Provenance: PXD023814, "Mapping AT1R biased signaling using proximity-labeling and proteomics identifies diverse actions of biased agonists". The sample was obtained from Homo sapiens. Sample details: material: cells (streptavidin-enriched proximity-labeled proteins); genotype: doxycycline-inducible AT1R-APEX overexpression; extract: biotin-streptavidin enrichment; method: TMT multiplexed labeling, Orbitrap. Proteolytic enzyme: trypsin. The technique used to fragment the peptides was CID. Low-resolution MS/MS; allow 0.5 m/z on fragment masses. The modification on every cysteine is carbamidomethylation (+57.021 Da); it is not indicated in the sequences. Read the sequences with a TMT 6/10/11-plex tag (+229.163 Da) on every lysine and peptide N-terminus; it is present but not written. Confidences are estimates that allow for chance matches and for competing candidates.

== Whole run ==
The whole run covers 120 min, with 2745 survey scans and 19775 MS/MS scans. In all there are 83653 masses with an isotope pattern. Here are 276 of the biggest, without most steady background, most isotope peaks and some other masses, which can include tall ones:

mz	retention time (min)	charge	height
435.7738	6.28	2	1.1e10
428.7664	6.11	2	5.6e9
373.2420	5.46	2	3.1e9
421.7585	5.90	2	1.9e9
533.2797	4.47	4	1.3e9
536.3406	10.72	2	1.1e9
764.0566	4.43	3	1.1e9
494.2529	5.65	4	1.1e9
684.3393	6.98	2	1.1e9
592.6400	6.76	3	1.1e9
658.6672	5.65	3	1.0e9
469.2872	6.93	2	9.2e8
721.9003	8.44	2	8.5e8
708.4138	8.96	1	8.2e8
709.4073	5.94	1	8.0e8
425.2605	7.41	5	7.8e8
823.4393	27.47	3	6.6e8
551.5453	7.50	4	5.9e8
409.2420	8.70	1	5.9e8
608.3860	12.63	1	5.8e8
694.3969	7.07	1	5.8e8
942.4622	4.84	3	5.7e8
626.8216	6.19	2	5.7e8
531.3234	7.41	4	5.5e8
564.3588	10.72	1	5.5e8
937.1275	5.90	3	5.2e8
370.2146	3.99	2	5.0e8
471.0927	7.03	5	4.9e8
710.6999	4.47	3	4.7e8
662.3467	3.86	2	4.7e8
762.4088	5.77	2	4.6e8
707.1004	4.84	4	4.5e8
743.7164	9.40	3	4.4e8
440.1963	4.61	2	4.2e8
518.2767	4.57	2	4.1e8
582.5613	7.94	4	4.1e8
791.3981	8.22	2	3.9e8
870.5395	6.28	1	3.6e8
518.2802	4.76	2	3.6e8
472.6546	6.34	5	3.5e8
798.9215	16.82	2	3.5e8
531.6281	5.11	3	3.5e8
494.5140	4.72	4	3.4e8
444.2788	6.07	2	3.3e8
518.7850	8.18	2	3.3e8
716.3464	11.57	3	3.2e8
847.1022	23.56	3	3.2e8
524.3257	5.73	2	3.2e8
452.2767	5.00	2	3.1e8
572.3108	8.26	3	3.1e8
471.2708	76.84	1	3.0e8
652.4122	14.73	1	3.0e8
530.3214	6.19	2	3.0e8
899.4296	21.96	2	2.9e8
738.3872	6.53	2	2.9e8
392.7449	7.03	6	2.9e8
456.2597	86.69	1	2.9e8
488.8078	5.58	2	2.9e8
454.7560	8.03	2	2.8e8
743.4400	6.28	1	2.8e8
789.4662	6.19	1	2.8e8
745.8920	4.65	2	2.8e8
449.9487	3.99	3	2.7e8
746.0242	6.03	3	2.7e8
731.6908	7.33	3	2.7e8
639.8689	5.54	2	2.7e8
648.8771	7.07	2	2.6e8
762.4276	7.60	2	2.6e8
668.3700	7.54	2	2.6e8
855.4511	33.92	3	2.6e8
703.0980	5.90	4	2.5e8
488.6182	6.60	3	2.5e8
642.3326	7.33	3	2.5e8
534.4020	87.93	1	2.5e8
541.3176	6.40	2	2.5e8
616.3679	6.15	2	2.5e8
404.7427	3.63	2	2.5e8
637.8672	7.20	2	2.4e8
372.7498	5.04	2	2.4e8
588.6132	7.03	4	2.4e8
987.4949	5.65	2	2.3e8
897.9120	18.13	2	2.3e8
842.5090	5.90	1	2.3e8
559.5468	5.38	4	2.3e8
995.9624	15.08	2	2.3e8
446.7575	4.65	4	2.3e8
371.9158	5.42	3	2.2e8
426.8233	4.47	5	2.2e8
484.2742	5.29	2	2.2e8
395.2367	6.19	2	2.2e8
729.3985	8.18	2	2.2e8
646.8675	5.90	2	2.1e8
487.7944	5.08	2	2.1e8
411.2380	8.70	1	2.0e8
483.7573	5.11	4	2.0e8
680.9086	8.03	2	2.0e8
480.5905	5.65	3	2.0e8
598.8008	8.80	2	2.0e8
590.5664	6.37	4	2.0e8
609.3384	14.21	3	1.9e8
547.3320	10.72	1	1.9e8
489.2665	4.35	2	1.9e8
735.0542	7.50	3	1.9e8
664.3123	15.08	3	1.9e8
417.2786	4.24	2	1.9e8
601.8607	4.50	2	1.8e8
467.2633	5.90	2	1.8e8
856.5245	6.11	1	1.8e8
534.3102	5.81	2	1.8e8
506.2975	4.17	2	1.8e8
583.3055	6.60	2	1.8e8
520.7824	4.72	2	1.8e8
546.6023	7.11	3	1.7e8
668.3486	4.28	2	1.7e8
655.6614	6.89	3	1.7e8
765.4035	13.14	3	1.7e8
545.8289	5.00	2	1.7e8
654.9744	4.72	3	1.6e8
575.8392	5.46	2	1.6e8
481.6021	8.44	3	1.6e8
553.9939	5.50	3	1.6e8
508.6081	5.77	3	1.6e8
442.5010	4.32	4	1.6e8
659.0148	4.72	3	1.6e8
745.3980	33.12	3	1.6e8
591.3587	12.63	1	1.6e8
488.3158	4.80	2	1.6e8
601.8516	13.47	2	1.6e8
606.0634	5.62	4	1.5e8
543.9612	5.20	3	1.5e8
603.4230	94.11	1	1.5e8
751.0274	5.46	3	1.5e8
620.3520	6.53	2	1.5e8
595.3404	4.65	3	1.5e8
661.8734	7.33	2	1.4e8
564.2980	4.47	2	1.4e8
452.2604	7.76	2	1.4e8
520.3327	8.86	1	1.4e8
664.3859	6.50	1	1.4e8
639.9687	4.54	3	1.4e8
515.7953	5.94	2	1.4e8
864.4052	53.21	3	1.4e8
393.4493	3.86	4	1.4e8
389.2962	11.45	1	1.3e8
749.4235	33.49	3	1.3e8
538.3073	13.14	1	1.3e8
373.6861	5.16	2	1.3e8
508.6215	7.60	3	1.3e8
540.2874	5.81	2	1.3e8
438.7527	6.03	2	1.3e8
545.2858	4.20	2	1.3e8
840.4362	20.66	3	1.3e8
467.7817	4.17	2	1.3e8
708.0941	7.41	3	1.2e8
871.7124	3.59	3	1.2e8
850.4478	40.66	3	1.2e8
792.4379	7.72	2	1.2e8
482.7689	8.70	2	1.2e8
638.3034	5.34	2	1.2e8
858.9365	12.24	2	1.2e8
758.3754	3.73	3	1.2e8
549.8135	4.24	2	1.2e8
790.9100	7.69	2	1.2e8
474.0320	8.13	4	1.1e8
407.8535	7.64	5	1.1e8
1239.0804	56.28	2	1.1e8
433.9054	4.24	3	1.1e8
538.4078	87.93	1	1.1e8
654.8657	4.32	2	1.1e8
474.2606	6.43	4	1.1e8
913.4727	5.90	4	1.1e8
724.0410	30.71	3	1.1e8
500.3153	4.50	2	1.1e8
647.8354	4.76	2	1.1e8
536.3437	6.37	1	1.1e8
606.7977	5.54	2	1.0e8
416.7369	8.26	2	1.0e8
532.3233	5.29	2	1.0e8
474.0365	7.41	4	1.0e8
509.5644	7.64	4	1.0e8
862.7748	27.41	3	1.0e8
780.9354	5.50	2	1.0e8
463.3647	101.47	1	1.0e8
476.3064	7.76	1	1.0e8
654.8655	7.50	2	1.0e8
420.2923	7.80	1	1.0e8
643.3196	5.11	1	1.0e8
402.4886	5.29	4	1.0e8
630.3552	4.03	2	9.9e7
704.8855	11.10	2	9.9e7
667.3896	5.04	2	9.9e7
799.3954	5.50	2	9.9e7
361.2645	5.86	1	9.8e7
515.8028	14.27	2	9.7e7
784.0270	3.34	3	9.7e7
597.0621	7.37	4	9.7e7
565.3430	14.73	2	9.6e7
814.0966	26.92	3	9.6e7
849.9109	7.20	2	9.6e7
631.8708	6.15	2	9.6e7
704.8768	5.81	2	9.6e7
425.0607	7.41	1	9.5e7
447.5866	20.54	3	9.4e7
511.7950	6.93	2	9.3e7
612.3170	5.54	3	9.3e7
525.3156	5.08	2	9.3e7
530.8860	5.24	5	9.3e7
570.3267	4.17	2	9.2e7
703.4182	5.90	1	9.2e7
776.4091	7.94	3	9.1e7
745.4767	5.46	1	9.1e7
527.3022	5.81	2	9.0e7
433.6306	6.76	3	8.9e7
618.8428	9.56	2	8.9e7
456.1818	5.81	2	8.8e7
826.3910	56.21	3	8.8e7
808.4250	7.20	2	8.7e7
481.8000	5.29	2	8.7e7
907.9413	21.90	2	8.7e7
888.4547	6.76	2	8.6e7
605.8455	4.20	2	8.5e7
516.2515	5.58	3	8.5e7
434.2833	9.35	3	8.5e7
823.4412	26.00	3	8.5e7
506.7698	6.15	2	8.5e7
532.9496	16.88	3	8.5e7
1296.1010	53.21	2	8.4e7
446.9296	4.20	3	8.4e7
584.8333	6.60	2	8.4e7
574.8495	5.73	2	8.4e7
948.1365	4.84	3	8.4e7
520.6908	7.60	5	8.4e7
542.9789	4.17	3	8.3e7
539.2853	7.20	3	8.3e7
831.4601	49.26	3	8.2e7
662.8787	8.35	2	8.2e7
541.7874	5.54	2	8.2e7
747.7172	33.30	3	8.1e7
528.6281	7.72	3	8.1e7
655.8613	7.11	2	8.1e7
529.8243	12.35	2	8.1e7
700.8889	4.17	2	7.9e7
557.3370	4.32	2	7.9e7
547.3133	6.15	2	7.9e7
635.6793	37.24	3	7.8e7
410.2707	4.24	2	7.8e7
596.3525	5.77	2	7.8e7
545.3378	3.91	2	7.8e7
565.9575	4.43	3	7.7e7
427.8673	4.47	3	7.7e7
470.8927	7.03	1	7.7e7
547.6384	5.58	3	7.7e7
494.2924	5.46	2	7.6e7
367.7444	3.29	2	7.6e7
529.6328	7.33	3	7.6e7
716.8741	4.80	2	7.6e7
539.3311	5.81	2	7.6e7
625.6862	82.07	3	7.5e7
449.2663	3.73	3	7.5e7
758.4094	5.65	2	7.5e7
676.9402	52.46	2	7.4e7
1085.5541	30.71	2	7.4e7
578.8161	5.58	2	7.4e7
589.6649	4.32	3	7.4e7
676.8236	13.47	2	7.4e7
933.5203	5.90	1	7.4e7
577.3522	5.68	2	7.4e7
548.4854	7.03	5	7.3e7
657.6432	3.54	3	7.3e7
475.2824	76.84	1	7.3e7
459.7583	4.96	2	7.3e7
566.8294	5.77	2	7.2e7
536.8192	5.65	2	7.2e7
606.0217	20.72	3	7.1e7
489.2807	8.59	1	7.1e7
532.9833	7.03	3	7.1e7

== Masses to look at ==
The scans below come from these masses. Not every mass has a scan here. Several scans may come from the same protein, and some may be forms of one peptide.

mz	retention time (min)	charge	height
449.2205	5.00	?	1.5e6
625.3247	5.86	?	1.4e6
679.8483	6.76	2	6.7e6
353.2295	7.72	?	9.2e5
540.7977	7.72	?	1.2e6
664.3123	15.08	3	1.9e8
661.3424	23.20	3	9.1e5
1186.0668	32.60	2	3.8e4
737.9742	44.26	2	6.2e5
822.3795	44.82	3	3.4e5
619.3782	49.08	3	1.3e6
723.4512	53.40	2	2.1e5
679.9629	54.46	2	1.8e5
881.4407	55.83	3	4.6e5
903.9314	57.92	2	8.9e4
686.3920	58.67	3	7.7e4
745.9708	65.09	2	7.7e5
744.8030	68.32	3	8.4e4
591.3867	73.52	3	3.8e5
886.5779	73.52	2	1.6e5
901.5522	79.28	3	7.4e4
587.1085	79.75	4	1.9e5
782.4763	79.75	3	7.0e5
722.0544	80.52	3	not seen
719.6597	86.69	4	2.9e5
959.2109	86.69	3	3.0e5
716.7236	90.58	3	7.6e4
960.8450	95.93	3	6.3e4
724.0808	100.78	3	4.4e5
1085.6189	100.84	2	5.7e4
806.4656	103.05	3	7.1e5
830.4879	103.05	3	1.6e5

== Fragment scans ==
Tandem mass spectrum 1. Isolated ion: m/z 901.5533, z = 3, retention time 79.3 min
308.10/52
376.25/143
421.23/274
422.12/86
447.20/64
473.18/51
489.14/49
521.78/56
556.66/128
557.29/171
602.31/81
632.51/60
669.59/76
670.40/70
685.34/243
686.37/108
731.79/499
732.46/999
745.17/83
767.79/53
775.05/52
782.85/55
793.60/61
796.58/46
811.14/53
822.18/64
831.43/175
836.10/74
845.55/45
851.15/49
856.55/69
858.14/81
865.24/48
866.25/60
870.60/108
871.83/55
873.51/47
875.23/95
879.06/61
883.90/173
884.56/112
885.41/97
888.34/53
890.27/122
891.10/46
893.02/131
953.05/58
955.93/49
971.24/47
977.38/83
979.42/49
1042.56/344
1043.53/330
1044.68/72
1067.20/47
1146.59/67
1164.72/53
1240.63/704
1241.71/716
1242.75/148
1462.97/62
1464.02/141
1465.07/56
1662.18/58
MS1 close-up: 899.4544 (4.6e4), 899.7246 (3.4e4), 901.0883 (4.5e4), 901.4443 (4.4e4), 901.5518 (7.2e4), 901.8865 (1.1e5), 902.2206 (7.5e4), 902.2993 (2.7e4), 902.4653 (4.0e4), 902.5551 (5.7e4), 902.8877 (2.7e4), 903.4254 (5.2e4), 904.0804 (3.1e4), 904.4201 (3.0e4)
Ranking:
  NVLNSQNLQPPIIPLFPVIK: very likely
From: Rap guanine nucleotide exchange factor 2 (RAPGEF2, Q9Y4G8)
Annotated peaks: y(1) (376.25), y(2) (489.14), y(7)++ (521.78), b(10)++ (669.59), y(4) (685.34), y(4) isotope (686.37), y(11)++ (732.46), b(13)++ (831.43), b(14)-H2O++ (870.60), y(7) (1042.56), b(9) (1240.63), y(11) (1462.97)

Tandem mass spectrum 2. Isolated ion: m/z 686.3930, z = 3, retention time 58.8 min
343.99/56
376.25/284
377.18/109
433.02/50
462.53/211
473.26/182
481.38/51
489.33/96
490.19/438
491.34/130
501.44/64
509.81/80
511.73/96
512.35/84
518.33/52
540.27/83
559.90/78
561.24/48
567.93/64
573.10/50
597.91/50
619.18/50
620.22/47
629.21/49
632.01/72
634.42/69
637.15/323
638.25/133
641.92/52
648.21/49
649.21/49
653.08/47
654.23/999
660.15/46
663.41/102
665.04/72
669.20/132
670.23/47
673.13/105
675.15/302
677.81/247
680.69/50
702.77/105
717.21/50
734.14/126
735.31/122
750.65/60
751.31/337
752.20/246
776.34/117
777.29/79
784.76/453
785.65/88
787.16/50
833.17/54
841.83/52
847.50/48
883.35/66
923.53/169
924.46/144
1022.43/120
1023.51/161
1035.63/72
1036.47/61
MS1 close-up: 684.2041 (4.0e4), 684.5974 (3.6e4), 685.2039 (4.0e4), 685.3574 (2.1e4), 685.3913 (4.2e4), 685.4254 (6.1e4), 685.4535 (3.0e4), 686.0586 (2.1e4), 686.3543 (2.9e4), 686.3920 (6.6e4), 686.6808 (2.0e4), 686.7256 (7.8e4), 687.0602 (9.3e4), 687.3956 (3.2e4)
Ranking:
  TAFNLFVGNLNFNK: near certain
From: Nucleolin (NCL, P19338)
Annotated peaks: y(1) (376.25), y(2)-NH3 (473.26), y(2) (490.19), y(2) isotope (491.34), b(7)++ (511.73), y(7)++ (518.33), b(8)++ (540.27), y(8)++ (567.93), y(3) (637.15), y(3) isotope (638.25), b(10)++ (654.23), b(4) (663.41), y(4) (751.31), b(5) (776.34), b(12)++ (784.76), b(6) (923.53), b(7) (1022.43), y(7) (1035.63), y(7) isotope (1036.47)

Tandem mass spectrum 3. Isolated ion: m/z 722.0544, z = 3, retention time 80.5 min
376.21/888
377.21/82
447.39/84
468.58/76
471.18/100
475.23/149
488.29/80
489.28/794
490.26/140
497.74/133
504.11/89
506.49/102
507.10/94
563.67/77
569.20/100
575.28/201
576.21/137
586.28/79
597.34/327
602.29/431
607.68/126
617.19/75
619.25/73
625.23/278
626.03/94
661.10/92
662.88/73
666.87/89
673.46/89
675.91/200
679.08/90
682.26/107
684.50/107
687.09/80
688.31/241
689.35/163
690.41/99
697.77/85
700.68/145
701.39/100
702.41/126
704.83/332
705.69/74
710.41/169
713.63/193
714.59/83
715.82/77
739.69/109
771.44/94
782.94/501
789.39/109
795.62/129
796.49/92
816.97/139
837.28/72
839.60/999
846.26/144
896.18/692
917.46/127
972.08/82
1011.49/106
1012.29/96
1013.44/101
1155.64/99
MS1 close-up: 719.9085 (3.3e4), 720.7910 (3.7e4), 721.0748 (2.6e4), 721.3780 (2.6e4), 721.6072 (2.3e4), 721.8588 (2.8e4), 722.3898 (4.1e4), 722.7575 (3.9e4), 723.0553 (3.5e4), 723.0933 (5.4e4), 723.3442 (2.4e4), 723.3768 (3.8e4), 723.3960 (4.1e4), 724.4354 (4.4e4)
Ranking:
  LM[Oxidation]WLFGCPLLLDDVAR: very likely
From: Phosphoribosylformylglycinamidine synthase (PFAS, O15067)
Annotated peaks: y(9)++ (506.49), y(5) (575.28), y(10)++ (586.28), b(9)-H2O++ (673.46), b(9)++ (682.26), y(6) or y(12)++ (688.31), b(4)-H2O (771.44), b(4) (789.39), b(11)++ (795.62), y(9) (1011.49)

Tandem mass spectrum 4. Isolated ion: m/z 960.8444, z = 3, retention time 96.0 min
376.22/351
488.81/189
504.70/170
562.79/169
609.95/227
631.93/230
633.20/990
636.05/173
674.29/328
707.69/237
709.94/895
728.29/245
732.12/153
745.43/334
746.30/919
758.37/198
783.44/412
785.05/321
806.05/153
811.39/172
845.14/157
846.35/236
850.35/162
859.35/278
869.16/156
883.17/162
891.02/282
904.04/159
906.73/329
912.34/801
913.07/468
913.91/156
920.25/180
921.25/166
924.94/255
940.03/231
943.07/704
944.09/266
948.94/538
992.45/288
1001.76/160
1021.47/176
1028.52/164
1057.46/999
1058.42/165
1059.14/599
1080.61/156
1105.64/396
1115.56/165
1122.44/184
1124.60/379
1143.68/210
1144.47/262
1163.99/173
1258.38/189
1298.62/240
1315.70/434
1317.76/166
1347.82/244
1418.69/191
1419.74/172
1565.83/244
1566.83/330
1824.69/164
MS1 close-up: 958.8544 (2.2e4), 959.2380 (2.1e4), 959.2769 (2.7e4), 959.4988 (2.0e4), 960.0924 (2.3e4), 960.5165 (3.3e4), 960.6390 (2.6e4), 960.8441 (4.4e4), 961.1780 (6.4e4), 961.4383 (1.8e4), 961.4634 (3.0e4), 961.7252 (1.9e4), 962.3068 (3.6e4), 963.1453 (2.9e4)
Ranking:
  WQALYTLLEAFGNSPTIIN[Deamidated]GNATR: likely
  WQALYTLLEAFGNSPTIINGN[Deamidated]ATR: long shot
From: Unconventional myosin-XVIIIa (MYO18A, Q92614)
Annotated peaks under the best match: b(8)++ (609.95), y(6) (633.20), b(9)++ (674.29), b(10)++ (709.94), b(4) or y(7)-H2O (728.29), y(14)++ (732.12), y(7) (746.30), y(15)-H2O++ (758.37), b(11)++ (783.44), y(8) (859.35), b(13)++ (869.16), b(14)++ (912.34), b(6) (992.45), y(10) (1057.46), y(10) isotope (1058.42), b(17)-H2O++ (1059.14), b(7) (1105.64), b(18)-H2O++ (1115.56), b(18)++ (1124.60), y(11) (1144.47), y(13) (1315.70), b(10) (1418.69), b(10) isotope (1419.74), b(11) (1565.83)

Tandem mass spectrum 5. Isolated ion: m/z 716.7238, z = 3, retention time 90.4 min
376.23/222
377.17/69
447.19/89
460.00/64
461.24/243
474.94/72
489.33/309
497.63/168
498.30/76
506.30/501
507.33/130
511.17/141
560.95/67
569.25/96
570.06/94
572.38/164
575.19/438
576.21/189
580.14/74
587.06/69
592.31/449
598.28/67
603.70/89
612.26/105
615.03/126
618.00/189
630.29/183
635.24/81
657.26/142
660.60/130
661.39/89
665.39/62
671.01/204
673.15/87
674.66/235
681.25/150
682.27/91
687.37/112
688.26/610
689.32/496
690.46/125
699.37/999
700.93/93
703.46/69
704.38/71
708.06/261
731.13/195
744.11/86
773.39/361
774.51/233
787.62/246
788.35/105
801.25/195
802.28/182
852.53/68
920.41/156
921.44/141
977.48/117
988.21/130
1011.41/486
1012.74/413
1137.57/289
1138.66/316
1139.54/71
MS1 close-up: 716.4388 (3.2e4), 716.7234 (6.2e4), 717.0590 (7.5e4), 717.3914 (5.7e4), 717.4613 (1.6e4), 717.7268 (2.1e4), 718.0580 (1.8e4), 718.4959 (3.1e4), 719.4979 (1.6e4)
Relative to scan 3, the neutral mass is about 15.99 Da lighter. Shared peaks include scan 3's y(5), y(9) and y(9)++. Moved by the same mass, divided by the ion's charge: scan 3's b(4) to 773.39, b(9)++ to 674.66, b(11)++ to 787.62.
Ranking:
  LMWLFGCPLLLDDVAR: near certain
From: Phosphoribosylformylglycinamidine synthase (PFAS, O15067)
Annotated peaks: y(4) (460.00), b(6)++ (489.33), y(9)++ (506.30), y(5) (575.19), y(5) isotope (576.21), y(11)++ (615.03), b(8)++ (618.00), b(9)-H2O++ (665.39), b(9)++ (674.66), y(6) (688.26), b(10)++ (731.13), b(4) (773.39), b(4) isotope (774.51), b(11)++ (787.62), y(7) (801.25), b(5) (920.41), b(6) (977.48), y(9) (1011.41), b(7) (1137.57)

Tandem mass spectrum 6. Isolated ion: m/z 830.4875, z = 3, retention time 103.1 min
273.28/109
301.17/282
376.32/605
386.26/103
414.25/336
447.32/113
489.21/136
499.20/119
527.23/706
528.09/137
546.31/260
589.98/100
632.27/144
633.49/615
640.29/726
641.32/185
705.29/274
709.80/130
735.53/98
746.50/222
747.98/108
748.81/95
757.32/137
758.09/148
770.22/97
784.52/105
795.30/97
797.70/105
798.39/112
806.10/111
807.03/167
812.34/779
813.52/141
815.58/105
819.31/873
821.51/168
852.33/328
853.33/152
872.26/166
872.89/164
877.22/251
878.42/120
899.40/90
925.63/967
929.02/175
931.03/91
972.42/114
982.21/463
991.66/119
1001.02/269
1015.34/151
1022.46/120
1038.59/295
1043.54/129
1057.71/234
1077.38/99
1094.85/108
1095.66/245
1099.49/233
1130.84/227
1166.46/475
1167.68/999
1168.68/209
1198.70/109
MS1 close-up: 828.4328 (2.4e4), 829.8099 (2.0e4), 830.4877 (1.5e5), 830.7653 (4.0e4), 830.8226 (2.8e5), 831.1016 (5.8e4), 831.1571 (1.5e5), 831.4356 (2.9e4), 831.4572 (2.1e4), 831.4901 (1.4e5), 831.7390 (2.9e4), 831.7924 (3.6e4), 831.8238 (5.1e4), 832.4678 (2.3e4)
Ranking: not identified

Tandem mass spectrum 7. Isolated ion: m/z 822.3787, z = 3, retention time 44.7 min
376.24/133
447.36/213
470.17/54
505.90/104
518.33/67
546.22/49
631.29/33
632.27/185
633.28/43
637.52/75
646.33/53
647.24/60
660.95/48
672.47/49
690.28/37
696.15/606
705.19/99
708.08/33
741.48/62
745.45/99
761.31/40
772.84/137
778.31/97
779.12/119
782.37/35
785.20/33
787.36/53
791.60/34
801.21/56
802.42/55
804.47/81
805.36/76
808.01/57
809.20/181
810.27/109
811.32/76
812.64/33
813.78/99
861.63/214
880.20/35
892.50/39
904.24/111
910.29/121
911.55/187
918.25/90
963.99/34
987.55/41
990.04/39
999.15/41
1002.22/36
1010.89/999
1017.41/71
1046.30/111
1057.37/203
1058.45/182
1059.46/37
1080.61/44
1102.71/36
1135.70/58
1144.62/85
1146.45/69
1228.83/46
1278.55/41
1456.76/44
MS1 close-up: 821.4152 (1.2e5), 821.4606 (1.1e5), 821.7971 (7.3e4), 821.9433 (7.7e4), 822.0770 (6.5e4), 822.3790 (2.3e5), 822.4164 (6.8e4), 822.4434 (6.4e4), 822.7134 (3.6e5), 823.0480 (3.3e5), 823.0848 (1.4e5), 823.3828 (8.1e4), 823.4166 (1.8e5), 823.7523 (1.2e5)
Ranking:
  CDYENVPTTVFTPLEYGAC: very likely
From: Thioredoxin reductase 1, cytoplasmic (TXNRD1, Q16881)
Annotated peaks: y(4) (470.17), b(6)++ (505.90), b(9)-H2O++ (646.33), b(10)-H2O++ (696.15), b(10)++ (705.19), b(11)++ (778.31), b(4)-H2O (779.12), y(7) (809.20), y(7) isotope (810.27), y(8) (910.29), y(9) (1057.37)

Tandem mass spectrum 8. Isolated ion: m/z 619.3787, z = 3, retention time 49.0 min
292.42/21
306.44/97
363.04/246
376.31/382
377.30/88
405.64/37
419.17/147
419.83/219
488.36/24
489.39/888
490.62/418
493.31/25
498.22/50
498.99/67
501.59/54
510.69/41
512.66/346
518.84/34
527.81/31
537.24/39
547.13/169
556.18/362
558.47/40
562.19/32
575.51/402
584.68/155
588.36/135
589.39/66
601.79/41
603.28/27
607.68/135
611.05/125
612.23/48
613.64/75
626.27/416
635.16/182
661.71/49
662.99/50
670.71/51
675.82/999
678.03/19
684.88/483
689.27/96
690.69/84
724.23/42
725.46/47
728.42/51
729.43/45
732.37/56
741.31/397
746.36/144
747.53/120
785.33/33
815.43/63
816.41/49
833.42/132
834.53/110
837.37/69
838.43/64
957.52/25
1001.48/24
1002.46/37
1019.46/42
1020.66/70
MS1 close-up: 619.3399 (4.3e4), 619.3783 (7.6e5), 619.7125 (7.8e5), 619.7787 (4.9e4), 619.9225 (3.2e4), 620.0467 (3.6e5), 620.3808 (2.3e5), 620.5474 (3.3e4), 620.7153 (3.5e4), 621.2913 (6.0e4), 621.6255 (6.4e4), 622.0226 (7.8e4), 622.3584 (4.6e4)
Ranking:
  FPHLLWSGTVLK: near certain
From: Phosphatidylinositol 4-kinase alpha (PI4KA, P42356)
Annotated peaks: b(3)++ (306.44), b(4)++ (363.04), y(1) (376.31), y(1) isotope (377.30), b(5)++ (419.17), y(2) (489.39), b(6)++ (512.66), b(7)++ (556.18), b(8)-H2O++ (575.51), b(8)++ (584.68), y(3) (588.36), y(3) isotope (589.39), b(3) (611.05), b(3) isotope (612.23), b(9)++ (635.16), b(10)++ (684.88), y(4) (689.27), b(4) (724.23), y(5)-H2O (728.42), b(11)++ (741.31), y(5) (746.36), y(6) (833.42), b(5) (837.37), y(7) (1019.46)

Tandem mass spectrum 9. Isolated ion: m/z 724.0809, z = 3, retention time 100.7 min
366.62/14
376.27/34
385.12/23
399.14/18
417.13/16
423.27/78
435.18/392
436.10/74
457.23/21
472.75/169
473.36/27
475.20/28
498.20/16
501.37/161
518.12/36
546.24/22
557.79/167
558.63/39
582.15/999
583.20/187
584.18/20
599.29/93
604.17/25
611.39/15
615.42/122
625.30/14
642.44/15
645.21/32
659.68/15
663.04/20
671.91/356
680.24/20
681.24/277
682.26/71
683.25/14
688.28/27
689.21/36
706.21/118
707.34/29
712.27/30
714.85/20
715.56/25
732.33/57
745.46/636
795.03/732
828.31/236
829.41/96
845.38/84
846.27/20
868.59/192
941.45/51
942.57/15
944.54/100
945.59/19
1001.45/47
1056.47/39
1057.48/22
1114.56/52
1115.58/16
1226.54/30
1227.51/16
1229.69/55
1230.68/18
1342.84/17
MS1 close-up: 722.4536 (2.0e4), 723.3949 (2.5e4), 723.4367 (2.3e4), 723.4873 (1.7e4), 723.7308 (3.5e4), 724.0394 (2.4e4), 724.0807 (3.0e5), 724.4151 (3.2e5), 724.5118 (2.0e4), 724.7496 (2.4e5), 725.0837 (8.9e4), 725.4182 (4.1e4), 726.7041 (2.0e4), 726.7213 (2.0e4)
Ranking:
  NIFQLVGLDLFVFPYR: near certain
From: Phosphatidylinositol 4-kinase alpha (PI4KA, P42356) (or a close relative)
Annotated peaks: y(3) (435.18), y(3) isotope (436.10), b(2) (457.23), b(6)++ (472.75), b(7)++ (501.37), b(8)++ (557.79), y(4) (582.15), y(4) isotope (583.20), b(3) (604.17), b(9)++ (615.42), b(10)++ (671.91), y(5) (681.24), y(5) isotope (682.26), b(4) (732.33), b(11)++ (745.46), b(12)++ (795.03), y(6) (828.31), y(6) isotope (829.41), b(5) (845.38), b(5) isotope (846.27), b(13)++ (868.59), y(7) (941.45), y(7) isotope (942.57), b(6) (944.54), b(6) isotope (945.59), b(7) (1001.45), y(8) (1056.47), y(8) isotope (1057.48), b(8) (1114.56), b(8) isotope (1115.58), y(10) (1226.54), y(10) isotope (1227.51), b(9) (1229.69), b(9) isotope (1230.68)

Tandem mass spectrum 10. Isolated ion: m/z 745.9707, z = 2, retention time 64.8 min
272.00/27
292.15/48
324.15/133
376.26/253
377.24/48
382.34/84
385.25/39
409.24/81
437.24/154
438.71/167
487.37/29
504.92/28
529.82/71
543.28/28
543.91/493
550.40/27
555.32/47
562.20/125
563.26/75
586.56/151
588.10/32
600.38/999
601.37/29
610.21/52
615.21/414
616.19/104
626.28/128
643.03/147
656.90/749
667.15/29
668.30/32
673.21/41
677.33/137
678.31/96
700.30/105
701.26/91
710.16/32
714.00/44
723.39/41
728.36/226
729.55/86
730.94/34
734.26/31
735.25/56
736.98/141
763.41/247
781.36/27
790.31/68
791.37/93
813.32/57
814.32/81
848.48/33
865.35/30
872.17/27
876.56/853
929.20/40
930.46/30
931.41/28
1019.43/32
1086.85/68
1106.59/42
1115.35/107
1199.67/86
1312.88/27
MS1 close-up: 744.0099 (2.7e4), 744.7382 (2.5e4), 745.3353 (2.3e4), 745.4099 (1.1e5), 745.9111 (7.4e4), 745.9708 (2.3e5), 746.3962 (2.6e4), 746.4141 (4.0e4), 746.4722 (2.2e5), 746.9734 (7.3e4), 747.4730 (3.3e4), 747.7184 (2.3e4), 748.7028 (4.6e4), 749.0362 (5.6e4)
Ranking:
  VIIAHLPLLIC: near certain
From: Phosphatidylinositol 4-kinase alpha (PI4KA, P42356)
Annotated peaks: y(2) (292.15), b(5)++ (382.34), b(6)++ (438.71), b(8)++ (543.91), b(3) (555.32), b(9)++ (600.38), y(5) (615.21), y(5) isotope (616.19), b(4) (626.28), b(10)++ (656.90), y(6) (728.36), y(6) isotope (729.55), precursor-H2O++ (736.98), b(5) (763.41), a(6) (848.48), y(7) (865.35), b(6) (876.56), b(9) (1199.67), b(10) (1312.88)

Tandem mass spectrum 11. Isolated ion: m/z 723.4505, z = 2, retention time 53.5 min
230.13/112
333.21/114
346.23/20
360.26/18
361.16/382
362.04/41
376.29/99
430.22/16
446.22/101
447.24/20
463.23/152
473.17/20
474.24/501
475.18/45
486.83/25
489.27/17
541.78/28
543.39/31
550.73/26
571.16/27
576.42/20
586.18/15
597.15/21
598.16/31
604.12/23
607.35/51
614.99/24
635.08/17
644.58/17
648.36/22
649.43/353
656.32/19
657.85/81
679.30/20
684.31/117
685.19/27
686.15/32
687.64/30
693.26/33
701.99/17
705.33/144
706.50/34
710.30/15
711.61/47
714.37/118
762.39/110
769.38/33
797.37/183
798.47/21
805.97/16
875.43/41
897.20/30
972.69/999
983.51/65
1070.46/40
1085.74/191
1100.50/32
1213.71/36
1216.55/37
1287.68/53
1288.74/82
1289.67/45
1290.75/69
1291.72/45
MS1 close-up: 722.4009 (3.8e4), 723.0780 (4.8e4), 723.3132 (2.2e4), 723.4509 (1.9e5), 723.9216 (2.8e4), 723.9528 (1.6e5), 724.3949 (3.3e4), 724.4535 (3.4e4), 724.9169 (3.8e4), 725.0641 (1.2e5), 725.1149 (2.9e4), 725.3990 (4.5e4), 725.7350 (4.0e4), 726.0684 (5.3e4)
Ranking:
  MLPLIWSK: near certain
From: Condensin complex subunit 1 (NCAPD2, Q15021)
Annotated peaks: a(1) (333.21), b(1) (361.16), b(1) isotope (362.04), y(1) (376.29), a(2) or y(2)-NH3 (446.22), y(2) (463.23), b(2) (474.24), b(2) isotope (475.18), y(6)++ (486.83), b(3) (571.16), y(3) (649.43), b(4) (684.31), b(4) isotope (685.19), precursor-H2O++ (714.37), y(4) (762.39), a(5) (769.38), b(5) (797.37), b(5) isotope (798.47), y(5) (875.43), y(6) (972.69), b(6) (983.51), b(7) (1070.46), y(7) (1085.74)

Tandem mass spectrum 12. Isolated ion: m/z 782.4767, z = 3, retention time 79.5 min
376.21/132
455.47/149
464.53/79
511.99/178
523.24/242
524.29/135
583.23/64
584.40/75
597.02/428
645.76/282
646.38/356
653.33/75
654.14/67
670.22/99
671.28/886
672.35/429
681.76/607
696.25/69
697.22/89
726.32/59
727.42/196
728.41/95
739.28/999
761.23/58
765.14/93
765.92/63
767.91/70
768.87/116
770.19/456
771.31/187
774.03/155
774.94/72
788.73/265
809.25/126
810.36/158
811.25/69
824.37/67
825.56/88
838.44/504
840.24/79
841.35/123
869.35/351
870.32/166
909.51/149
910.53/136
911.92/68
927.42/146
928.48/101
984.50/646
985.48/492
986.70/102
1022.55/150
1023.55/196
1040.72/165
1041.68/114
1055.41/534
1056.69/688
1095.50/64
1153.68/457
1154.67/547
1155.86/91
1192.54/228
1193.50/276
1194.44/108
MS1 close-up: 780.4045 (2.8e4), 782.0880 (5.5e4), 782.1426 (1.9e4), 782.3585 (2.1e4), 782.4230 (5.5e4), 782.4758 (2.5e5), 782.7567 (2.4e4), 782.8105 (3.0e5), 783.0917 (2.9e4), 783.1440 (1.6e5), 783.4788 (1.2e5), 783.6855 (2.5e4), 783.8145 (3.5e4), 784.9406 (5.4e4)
Ranking:
  LLTLGLSLLHADVVPNATIR: near certain
From: Phosphatidylinositol 4-kinase alpha (PI4KA, P42356) (or a close relative)
Annotated peaks: y(11)++ or y(17)+++ (597.02), b(10)++ (646.38), y(6) (671.28), y(6) isotope (672.35), b(11)++ (681.76), b(5) (727.42), b(5) isotope (728.41), b(12)++ (739.28), y(7) (770.19), y(7) isotope (771.31), b(13)++ (788.73), y(15)++ (810.36), y(16)++ or b(14)++ (838.44), y(8) (869.35), y(8) isotope (870.32), b(7)-H2O (909.51), b(7) (927.42), b(7) isotope (928.48), y(9) (984.50), y(9) isotope (985.48), b(8)-H2O (1022.55), b(8) (1040.72), b(8) isotope (1041.68), y(10) (1055.41), b(9) (1153.68), y(11) (1192.54)

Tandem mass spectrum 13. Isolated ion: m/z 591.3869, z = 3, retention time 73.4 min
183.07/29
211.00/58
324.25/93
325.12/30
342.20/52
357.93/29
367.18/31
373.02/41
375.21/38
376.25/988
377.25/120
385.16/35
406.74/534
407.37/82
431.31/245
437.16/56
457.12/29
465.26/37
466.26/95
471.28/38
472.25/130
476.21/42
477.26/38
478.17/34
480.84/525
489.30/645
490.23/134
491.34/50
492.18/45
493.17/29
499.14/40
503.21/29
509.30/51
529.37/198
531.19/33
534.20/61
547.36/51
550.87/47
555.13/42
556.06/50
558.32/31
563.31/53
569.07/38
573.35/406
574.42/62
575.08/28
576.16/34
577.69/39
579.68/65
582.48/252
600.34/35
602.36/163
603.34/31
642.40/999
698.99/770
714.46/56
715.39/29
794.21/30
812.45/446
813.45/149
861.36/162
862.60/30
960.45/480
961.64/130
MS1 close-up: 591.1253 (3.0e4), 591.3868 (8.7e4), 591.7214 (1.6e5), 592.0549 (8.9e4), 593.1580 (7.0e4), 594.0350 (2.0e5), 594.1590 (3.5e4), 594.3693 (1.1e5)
Ranking:
  QTLAAFVPLLLK: near certain
From: Condensin complex subunit 1 (NCAPD2, Q15021)
Annotated peaks: y(1) (376.25), y(1) isotope (377.25), y(5)++ (406.74), b(6)++ (431.31), y(2)-H2O (471.28), y(2)-NH3 (472.25), b(7)++ (480.84), y(2) (489.30), y(2) isotope (490.23), b(8)++ (529.37), y(3) (602.36), y(3) isotope (603.34), b(10)++ (642.40), b(11)++ (698.99), b(5) (714.46), y(5) (812.45), y(5) isotope (813.45), b(6) (861.36), b(7) (960.45), b(7) isotope (961.64)

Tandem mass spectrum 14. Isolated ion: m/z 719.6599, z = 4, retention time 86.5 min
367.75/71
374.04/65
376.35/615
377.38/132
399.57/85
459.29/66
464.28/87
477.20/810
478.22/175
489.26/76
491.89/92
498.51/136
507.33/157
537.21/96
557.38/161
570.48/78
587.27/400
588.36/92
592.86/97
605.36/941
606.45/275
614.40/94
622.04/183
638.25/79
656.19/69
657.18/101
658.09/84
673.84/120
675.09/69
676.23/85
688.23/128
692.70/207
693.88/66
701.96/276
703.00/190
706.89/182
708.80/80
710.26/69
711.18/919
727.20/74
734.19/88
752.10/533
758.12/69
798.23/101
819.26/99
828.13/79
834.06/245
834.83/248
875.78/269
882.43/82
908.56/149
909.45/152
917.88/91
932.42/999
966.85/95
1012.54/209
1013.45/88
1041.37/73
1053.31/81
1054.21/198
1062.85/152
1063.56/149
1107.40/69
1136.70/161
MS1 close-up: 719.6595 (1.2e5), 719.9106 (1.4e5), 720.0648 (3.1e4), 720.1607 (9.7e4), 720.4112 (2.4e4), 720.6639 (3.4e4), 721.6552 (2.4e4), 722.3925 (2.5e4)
Ranking:
  VLTLAAENPFLTHLICTFQTK: near certain
From: Protein kinase C delta type (PRKCD, Q05655)
Annotated peaks: y(1) (376.35), y(1) isotope (377.38), y(2)-H2O (459.29), y(2) (477.20), y(2) isotope (478.22), y(6)++ (507.33), y(3)-H2O (587.27), y(3)-H2O isotope (588.36), y(3) (605.36), y(3) isotope (606.45), b(4)-H2O (638.25), y(4) (752.10), b(13)++ (819.26), b(14)++ (875.78), y(13)++ (917.88), b(15)++ (932.42), b(16)++ (1012.54), b(8) (1041.37), b(17)++ (1062.85)

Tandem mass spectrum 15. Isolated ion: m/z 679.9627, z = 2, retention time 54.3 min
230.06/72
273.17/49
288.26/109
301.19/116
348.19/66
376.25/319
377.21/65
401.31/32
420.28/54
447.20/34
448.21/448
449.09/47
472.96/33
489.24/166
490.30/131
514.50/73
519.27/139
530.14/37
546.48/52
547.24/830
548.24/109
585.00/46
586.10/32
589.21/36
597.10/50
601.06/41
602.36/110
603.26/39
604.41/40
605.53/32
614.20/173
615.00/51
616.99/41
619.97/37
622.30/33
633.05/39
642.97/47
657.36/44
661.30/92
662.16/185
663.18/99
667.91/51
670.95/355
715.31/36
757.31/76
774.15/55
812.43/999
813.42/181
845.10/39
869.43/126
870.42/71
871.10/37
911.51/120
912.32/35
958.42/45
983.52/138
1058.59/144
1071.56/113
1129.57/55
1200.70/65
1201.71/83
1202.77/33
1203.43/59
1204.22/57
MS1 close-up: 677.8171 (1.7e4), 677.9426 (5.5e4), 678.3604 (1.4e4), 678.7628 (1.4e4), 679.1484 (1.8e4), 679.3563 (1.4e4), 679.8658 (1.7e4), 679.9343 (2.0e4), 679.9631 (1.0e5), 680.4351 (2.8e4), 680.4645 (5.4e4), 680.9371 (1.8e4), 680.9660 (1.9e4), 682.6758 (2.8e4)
Relative to scan 13, the neutral mass is about 413.23 Da lighter. Shared peaks include scan 13's y(1), y(2), y(3) and y(5). Moved by the same mass: that scan's b(5) to 301.19 (b(1) here), b(6) to 448.21 (b(2) here), b(7) to 547.24 (b(3) here).
Ranking:
  AFVPLLLK: near certain
From: Condensin complex subunit 1 (NCAPD2, Q15021)
Annotated peaks: a(1) (273.17), b(1) (301.19), y(1) (376.25), y(1) isotope (377.21), a(2) (420.28), b(2) (448.21), b(2) isotope (449.09), y(2) (489.24), a(3) (519.27), b(3) (547.24), b(3) isotope (548.24), y(3) (602.36), y(3) isotope (603.26), precursor-H2O++ (670.95), b(5) (757.31), y(5) (812.43), y(5) isotope (813.42), b(6) (870.42), y(6) (911.51), y(6) isotope (912.32), b(7) (983.52), y(7) (1058.59)

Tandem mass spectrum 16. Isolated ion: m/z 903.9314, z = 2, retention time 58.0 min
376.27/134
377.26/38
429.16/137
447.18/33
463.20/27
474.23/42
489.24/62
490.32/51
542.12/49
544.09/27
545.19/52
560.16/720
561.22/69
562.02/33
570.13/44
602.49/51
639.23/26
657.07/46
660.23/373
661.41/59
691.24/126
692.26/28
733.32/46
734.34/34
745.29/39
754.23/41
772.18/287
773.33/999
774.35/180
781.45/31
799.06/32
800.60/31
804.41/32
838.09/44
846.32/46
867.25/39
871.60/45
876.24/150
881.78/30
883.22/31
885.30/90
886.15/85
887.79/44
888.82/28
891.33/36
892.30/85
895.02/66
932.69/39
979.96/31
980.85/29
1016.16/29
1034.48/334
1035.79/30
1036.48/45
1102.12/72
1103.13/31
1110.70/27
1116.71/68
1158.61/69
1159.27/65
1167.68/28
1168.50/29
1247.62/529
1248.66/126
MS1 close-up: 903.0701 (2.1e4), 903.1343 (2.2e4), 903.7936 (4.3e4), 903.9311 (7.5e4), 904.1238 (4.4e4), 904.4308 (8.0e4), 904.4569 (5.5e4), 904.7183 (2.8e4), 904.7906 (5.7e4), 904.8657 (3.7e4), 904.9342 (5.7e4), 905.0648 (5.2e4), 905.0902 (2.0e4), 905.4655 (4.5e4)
Ranking:
  LMADIMPDMPESDL: near certain
From: Sodium-dependent neutral amino acid transporter B(0)AT2 (SLC6A15, Q9H2J7)
Annotated peaks: y(4) (463.20), b(2) (474.23), y(5)-H2O (542.12), b(3) (545.19), y(5) (560.16), y(5) isotope (561.22), b(4) (660.23), b(4) isotope (661.41), y(6) (691.24), y(6) isotope (692.26), a(5) (745.29), b(5) (773.33), b(5) isotope (774.35), a(6) (876.24), y(8)-H2O (885.30), y(9) (1034.48), b(9) (1247.62), b(9) isotope (1248.66)

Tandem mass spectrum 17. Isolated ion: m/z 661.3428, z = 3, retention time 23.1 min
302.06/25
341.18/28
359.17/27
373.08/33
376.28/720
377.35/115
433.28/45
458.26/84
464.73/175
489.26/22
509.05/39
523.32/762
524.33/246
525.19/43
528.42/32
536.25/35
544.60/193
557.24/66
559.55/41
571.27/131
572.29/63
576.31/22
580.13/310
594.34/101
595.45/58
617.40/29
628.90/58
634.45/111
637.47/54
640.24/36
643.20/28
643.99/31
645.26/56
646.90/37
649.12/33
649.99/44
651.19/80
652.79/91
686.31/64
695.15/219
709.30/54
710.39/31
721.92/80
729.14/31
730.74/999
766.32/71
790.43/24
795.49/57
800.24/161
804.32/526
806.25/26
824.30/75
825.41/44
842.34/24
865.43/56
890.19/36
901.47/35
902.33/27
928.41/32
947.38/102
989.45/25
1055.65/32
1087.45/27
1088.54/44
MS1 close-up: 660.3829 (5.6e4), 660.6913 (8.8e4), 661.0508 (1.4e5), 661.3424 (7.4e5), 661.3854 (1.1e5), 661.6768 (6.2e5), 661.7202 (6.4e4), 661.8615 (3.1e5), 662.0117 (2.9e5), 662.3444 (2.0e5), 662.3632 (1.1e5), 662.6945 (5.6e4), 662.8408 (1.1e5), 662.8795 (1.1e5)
Ranking:
  DLLSNEDAADDAFK: near certain
From: Sodium-dependent neutral amino acid transporter B(0)AT2 (SLC6A15, Q9H2J7)
Annotated peaks: y(1) (376.28), y(1) isotope (377.35), b(2) (458.26), y(2) (523.32), y(2) isotope (524.33), b(8)++ (544.60), b(3) (571.27), b(3) isotope (572.29), y(3)-H2O (576.31), b(9)++ (580.13), y(3) (594.34), b(11)++ (695.15), y(4) (709.30), y(4) isotope (710.39), b(12)++ (730.74), b(13)++ (804.32), b(6) (901.47), b(8) (1087.45)

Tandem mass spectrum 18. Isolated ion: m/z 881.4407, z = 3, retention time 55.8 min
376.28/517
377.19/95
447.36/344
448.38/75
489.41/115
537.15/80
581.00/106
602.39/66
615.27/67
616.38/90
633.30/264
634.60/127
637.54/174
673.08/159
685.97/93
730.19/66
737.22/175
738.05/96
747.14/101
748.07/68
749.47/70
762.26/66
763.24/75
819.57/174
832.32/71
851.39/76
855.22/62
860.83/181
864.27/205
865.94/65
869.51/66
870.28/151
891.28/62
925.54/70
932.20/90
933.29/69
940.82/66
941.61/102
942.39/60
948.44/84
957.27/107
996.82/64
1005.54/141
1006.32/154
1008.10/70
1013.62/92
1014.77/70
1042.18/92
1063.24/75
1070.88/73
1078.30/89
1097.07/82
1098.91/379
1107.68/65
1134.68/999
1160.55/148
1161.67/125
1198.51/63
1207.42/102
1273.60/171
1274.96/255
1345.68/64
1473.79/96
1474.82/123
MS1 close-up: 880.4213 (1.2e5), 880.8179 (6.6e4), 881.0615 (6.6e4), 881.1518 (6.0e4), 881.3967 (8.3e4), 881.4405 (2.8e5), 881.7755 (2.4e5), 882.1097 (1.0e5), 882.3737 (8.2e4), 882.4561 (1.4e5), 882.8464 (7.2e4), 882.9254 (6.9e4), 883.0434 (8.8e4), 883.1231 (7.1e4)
Ranking:
  VCDNTLDIIAEYDEEWAK: near certain
From: Kinesin-associated protein 3 (KIFAP3, Q92845)
Annotated peaks: y(1) (376.28), y(1) isotope (377.19), y(2) (447.36), y(2) isotope (448.38), b(2) (489.41), b(8)++ (581.00), y(3)-H2O (615.27), y(3)-NH3 (616.38), y(3) (633.30), b(9)++ (637.54), b(10)++ (673.08), b(11)++ (737.22), y(4) (762.26), y(5) (891.28), b(14)-H2O++ or b(6) (932.20), b(15)++ (1005.54), y(6) (1006.32), b(16)++ (1098.91), b(8) (1160.55), b(8) isotope (1161.67), b(9) (1273.60), b(11) (1473.79)

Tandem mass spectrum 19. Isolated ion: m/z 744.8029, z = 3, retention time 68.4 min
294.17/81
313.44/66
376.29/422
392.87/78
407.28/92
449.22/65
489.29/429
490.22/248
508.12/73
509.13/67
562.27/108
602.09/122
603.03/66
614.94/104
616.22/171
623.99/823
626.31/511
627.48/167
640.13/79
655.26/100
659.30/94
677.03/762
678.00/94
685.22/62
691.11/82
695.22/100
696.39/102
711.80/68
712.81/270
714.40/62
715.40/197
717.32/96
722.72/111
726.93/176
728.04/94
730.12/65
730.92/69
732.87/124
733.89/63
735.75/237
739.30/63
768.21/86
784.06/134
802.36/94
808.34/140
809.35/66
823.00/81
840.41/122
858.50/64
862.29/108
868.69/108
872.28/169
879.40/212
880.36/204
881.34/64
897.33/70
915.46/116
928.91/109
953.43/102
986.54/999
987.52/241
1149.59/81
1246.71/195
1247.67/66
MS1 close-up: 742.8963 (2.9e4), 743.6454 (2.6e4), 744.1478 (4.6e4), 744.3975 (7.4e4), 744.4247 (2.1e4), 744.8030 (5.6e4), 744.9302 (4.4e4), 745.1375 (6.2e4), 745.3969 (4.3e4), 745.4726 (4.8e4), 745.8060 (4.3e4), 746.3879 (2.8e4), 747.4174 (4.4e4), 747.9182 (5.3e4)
Ranking:
  QMLISLAPPVLTLHLK: near certain
From: Ubiquitin carboxyl-terminal hydrolase 16 (USP16, Q9Y5T5)
Annotated peaks: y(1) (376.29), y(2) (489.29), y(9)-H2O++ (614.94), y(9)++ (623.99), y(3) (626.31), y(3) isotope (627.48), y(10)++ (659.30), b(4) (715.40), b(5) (802.36), y(5) (840.41), b(14)++ or y(14)++ (872.28), b(6) (915.46), b(15)++ or y(15)-H2O++ (928.91), y(6) (953.43), b(7) (986.54), b(7) isotope (987.52), y(8) (1149.59), y(9) (1246.71), y(9) isotope (1247.67)

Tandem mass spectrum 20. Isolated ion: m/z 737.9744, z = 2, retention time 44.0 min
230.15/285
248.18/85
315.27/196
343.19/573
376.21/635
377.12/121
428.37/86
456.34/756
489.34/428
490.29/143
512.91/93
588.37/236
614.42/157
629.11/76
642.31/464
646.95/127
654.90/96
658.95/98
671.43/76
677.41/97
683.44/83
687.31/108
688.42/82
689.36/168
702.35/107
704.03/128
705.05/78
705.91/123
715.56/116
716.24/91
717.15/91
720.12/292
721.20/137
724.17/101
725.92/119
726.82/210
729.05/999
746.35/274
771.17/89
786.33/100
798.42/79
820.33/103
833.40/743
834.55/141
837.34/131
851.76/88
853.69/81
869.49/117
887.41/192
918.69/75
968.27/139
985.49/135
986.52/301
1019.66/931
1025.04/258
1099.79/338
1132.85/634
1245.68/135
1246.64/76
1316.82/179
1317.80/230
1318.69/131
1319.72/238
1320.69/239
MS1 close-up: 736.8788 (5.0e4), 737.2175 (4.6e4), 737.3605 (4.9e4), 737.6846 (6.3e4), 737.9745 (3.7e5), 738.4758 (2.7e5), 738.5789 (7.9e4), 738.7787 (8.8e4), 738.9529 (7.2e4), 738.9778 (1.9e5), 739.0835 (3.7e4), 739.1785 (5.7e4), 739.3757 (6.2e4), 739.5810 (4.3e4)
Against scan 8, this peptide measures about 381.18 Da lighter. The peaks in common include scan 8's y(1), y(2), y(3), y(4), y(5), y(6) and y(7). Shifted by that mass: scan 8's b(4) to 343.19 (b(1) here), b(5) to 456.34 (b(2) here).
Ranking:
  LLWSGTVLK: near certain
From: Phosphatidylinositol 4-kinase alpha (PI4KA, P42356)
Annotated peaks: a(1) (315.27), b(1) (343.19), y(1) (376.21), y(1) isotope (377.12), a(2) (428.37), b(2) (456.34), y(2) (489.34), y(2) isotope (490.29), y(3) (588.37), a(3) (614.42), b(3) (642.31), y(4)-H2O (671.43), y(4) (689.36), precursor-H2O++ (729.05), y(5) (746.35), b(5) (786.33), y(6) (833.40), y(6) isotope (834.55), b(6)-H2O (869.49), b(6) (887.41), b(7) (986.52), y(7) (1019.66), b(8) (1099.79), y(8) (1132.85)

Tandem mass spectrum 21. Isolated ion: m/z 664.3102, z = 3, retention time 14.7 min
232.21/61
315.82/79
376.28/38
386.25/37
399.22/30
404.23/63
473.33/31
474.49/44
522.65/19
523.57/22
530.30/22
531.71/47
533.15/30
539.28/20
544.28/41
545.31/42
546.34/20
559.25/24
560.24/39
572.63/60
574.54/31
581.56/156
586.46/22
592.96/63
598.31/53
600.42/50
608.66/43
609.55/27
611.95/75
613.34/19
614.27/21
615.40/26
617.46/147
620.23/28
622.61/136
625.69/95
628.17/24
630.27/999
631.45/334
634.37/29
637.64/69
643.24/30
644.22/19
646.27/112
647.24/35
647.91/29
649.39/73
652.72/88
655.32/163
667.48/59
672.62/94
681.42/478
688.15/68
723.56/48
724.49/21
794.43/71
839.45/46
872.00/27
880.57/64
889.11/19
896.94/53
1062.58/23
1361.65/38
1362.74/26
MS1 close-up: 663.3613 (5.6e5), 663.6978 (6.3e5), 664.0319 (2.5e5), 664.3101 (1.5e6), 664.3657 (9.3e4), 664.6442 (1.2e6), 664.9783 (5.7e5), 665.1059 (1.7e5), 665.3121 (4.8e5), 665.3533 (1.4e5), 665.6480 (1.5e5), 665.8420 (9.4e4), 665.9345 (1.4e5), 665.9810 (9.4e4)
Ranking: unidentified

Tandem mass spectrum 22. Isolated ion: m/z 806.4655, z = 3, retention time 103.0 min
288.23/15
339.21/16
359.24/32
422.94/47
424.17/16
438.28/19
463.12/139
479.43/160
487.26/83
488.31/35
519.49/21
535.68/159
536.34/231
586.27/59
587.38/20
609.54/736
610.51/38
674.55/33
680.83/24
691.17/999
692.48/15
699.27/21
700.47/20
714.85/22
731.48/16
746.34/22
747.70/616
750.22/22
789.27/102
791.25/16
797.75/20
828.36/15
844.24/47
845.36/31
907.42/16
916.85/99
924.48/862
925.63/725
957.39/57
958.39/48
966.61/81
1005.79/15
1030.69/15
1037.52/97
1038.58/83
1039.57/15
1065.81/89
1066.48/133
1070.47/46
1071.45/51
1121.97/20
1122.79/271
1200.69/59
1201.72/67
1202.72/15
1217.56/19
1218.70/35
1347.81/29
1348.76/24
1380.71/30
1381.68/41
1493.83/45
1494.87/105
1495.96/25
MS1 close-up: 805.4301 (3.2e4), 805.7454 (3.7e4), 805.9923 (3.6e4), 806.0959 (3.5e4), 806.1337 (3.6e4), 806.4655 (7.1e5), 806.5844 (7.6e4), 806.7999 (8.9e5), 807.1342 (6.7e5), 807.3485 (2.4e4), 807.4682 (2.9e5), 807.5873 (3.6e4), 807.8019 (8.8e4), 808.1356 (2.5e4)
Ranking:
  SFPPDAILFYIPQIVQALR: near certain
From: Phosphatidylinositol 4-kinase alpha (PI4KA, P42356)
Annotated peaks: y(3) (359.24), y(8)++ (463.12), b(7)++ (479.43), y(4) (487.26), y(4) isotope (488.31), y(9)++ (519.49), b(8)++ (535.68), y(5) (586.27), y(5) isotope (587.38), b(9)++ (609.54), y(11)++ (674.55), b(10)++ (691.17), y(6) (699.27), b(11)++ (747.70), b(6) (844.24), b(6) isotope (845.36), b(14)++ (916.85), y(8) (924.48), b(7) (957.39), y(9) (1037.52), b(17)++ (1065.81), b(8) (1070.47), b(18)++ (1121.97), y(10) (1200.69), b(9) (1217.56), y(11) (1347.81), y(11) isotope (1348.76), b(10) (1380.71), b(11) (1493.83)

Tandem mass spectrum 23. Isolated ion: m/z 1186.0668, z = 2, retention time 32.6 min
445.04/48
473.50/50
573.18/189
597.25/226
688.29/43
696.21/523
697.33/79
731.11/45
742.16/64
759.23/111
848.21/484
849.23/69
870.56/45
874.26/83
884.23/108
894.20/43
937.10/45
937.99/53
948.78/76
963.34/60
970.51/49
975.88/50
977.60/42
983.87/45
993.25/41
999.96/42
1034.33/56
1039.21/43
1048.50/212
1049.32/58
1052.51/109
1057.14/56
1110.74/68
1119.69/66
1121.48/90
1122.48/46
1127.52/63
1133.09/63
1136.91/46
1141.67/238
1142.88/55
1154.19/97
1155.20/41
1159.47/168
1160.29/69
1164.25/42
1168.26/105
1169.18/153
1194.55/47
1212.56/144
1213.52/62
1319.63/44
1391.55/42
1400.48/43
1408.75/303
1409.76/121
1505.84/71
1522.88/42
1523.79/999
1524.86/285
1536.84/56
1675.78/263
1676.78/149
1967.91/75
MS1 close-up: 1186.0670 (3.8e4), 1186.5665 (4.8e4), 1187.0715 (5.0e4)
Ranking:
  HTEVPTGTCPVDPFEAQWA: near certain
From: Protein numb homolog (NUMB, P49757)
Annotated peaks: b(3) (597.25), b(4) (696.21), b(4) isotope (697.33), y(7) (848.21), y(7) isotope (849.23), y(8) (963.34), b(8)-H2O (1034.33), b(17)++ (1048.50), b(8) (1052.51), b(18)++ or y(10)-H2O (1141.67), y(10) (1159.47), y(10) isotope (1160.29), b(9)-H2O (1194.55), b(9) (1212.56), b(9) isotope (1213.52), y(11) (1319.63), b(11) (1408.75), b(11) isotope (1409.76), b(12)-H2O (1505.84), b(12) (1523.79), b(12) isotope (1524.86), y(15) (1675.78), y(15) isotope (1676.78), b(16) (1967.91)

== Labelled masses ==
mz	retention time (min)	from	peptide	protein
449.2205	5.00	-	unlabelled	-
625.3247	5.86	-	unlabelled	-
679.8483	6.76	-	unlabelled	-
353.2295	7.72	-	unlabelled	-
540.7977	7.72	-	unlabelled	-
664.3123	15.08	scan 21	unlabelled	-
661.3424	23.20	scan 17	DLLSNEDAADDAFK	SLC6A15
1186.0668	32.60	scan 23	HTEVPTGTCPVDPFEAQWA	NUMB
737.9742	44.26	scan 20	LLWSGTVLK	PI4KA
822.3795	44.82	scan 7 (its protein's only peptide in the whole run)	CDYENVPTTVFTPLEYGAC	TXNRD1 (rests on one peptide)
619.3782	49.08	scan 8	FPHLLWSGTVLK	PI4KA
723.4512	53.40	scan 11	MLPLIWSK	NCAPD2
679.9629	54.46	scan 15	AFVPLLLK	NCAPD2
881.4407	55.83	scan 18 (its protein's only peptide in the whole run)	VCDNTLDIIAEYDEEWAK	KIFAP3 (rests on one peptide)
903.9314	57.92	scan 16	LMADIMPDMPESDL	SLC6A15
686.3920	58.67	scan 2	TAFNLFVGNLNFNK	NCL
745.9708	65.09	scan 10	VIIAHLPLLIC	PI4KA
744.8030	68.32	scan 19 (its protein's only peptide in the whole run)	QMLISLAPPVLTLHLK	USP16 (rests on one peptide)
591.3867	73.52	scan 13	QTLAAFVPLLLK	NCAPD2
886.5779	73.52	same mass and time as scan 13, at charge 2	QTLAAFVPLLLK	NCAPD2
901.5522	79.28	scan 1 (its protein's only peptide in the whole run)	NVLNSQNLQPPIIPLFPVIK	RAPGEF2 (rests on one peptide)
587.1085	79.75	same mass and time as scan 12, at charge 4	LLTLGLSLLHADVVPNATIR	PI4KA (or a close relative)
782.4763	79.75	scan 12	LLTLGLSLLHADVVPNATIR	PI4KA (or a close relative)
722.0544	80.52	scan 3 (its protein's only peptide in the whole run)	LM[Oxidation]WLFGCPLLLDDVAR	PFAS (rests on one peptide)
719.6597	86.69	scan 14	VLTLAAENPFLTHLICTFQTK	PRKCD
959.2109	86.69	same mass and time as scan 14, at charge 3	VLTLAAENPFLTHLICTFQTK	PRKCD
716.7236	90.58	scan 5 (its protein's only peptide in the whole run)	LMWLFGCPLLLDDVAR	PFAS (rests on one peptide)
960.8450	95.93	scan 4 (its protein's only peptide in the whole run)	WQALYTLLEAFGNSPTIIN[Deamidated]GNATR (site uncertain)	MYO18A (rests on one peptide)
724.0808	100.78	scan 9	NIFQLVGLDLFVFPYR	PI4KA (or a close relative)
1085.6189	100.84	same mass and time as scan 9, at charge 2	NIFQLVGLDLFVFPYR	PI4KA (or a close relative)
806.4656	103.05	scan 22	SFPPDAILFYIPQIVQALR	PI4KA
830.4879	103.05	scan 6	unlabelled	-

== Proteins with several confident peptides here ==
- Scans 8, 9, 10, 12, 20 and 22: 6 peptides of Phosphatidylinositol 4-kinase alpha (PI4KA, P42356). These scans cover residues 474-484, 997-1008, 1352-1371, 1644-1662 and 1870-1885 of its 2102 residues. 2 of the peptides could also come from a close relative.
- Scans 11, 13 and 15: 3 peptides of Condensin complex subunit 1 (NCAPD2, Q15021). These scans cover residues 678-685 and 1009-1020 of its 1401 residues.
- Scans 16 and 17: 2 peptides of Sodium-dependent neutral amino acid transporter B(0)AT2 (SLC6A15, Q9H2J7). These scans cover residues 22-35 and 717-730 of its 730 residues.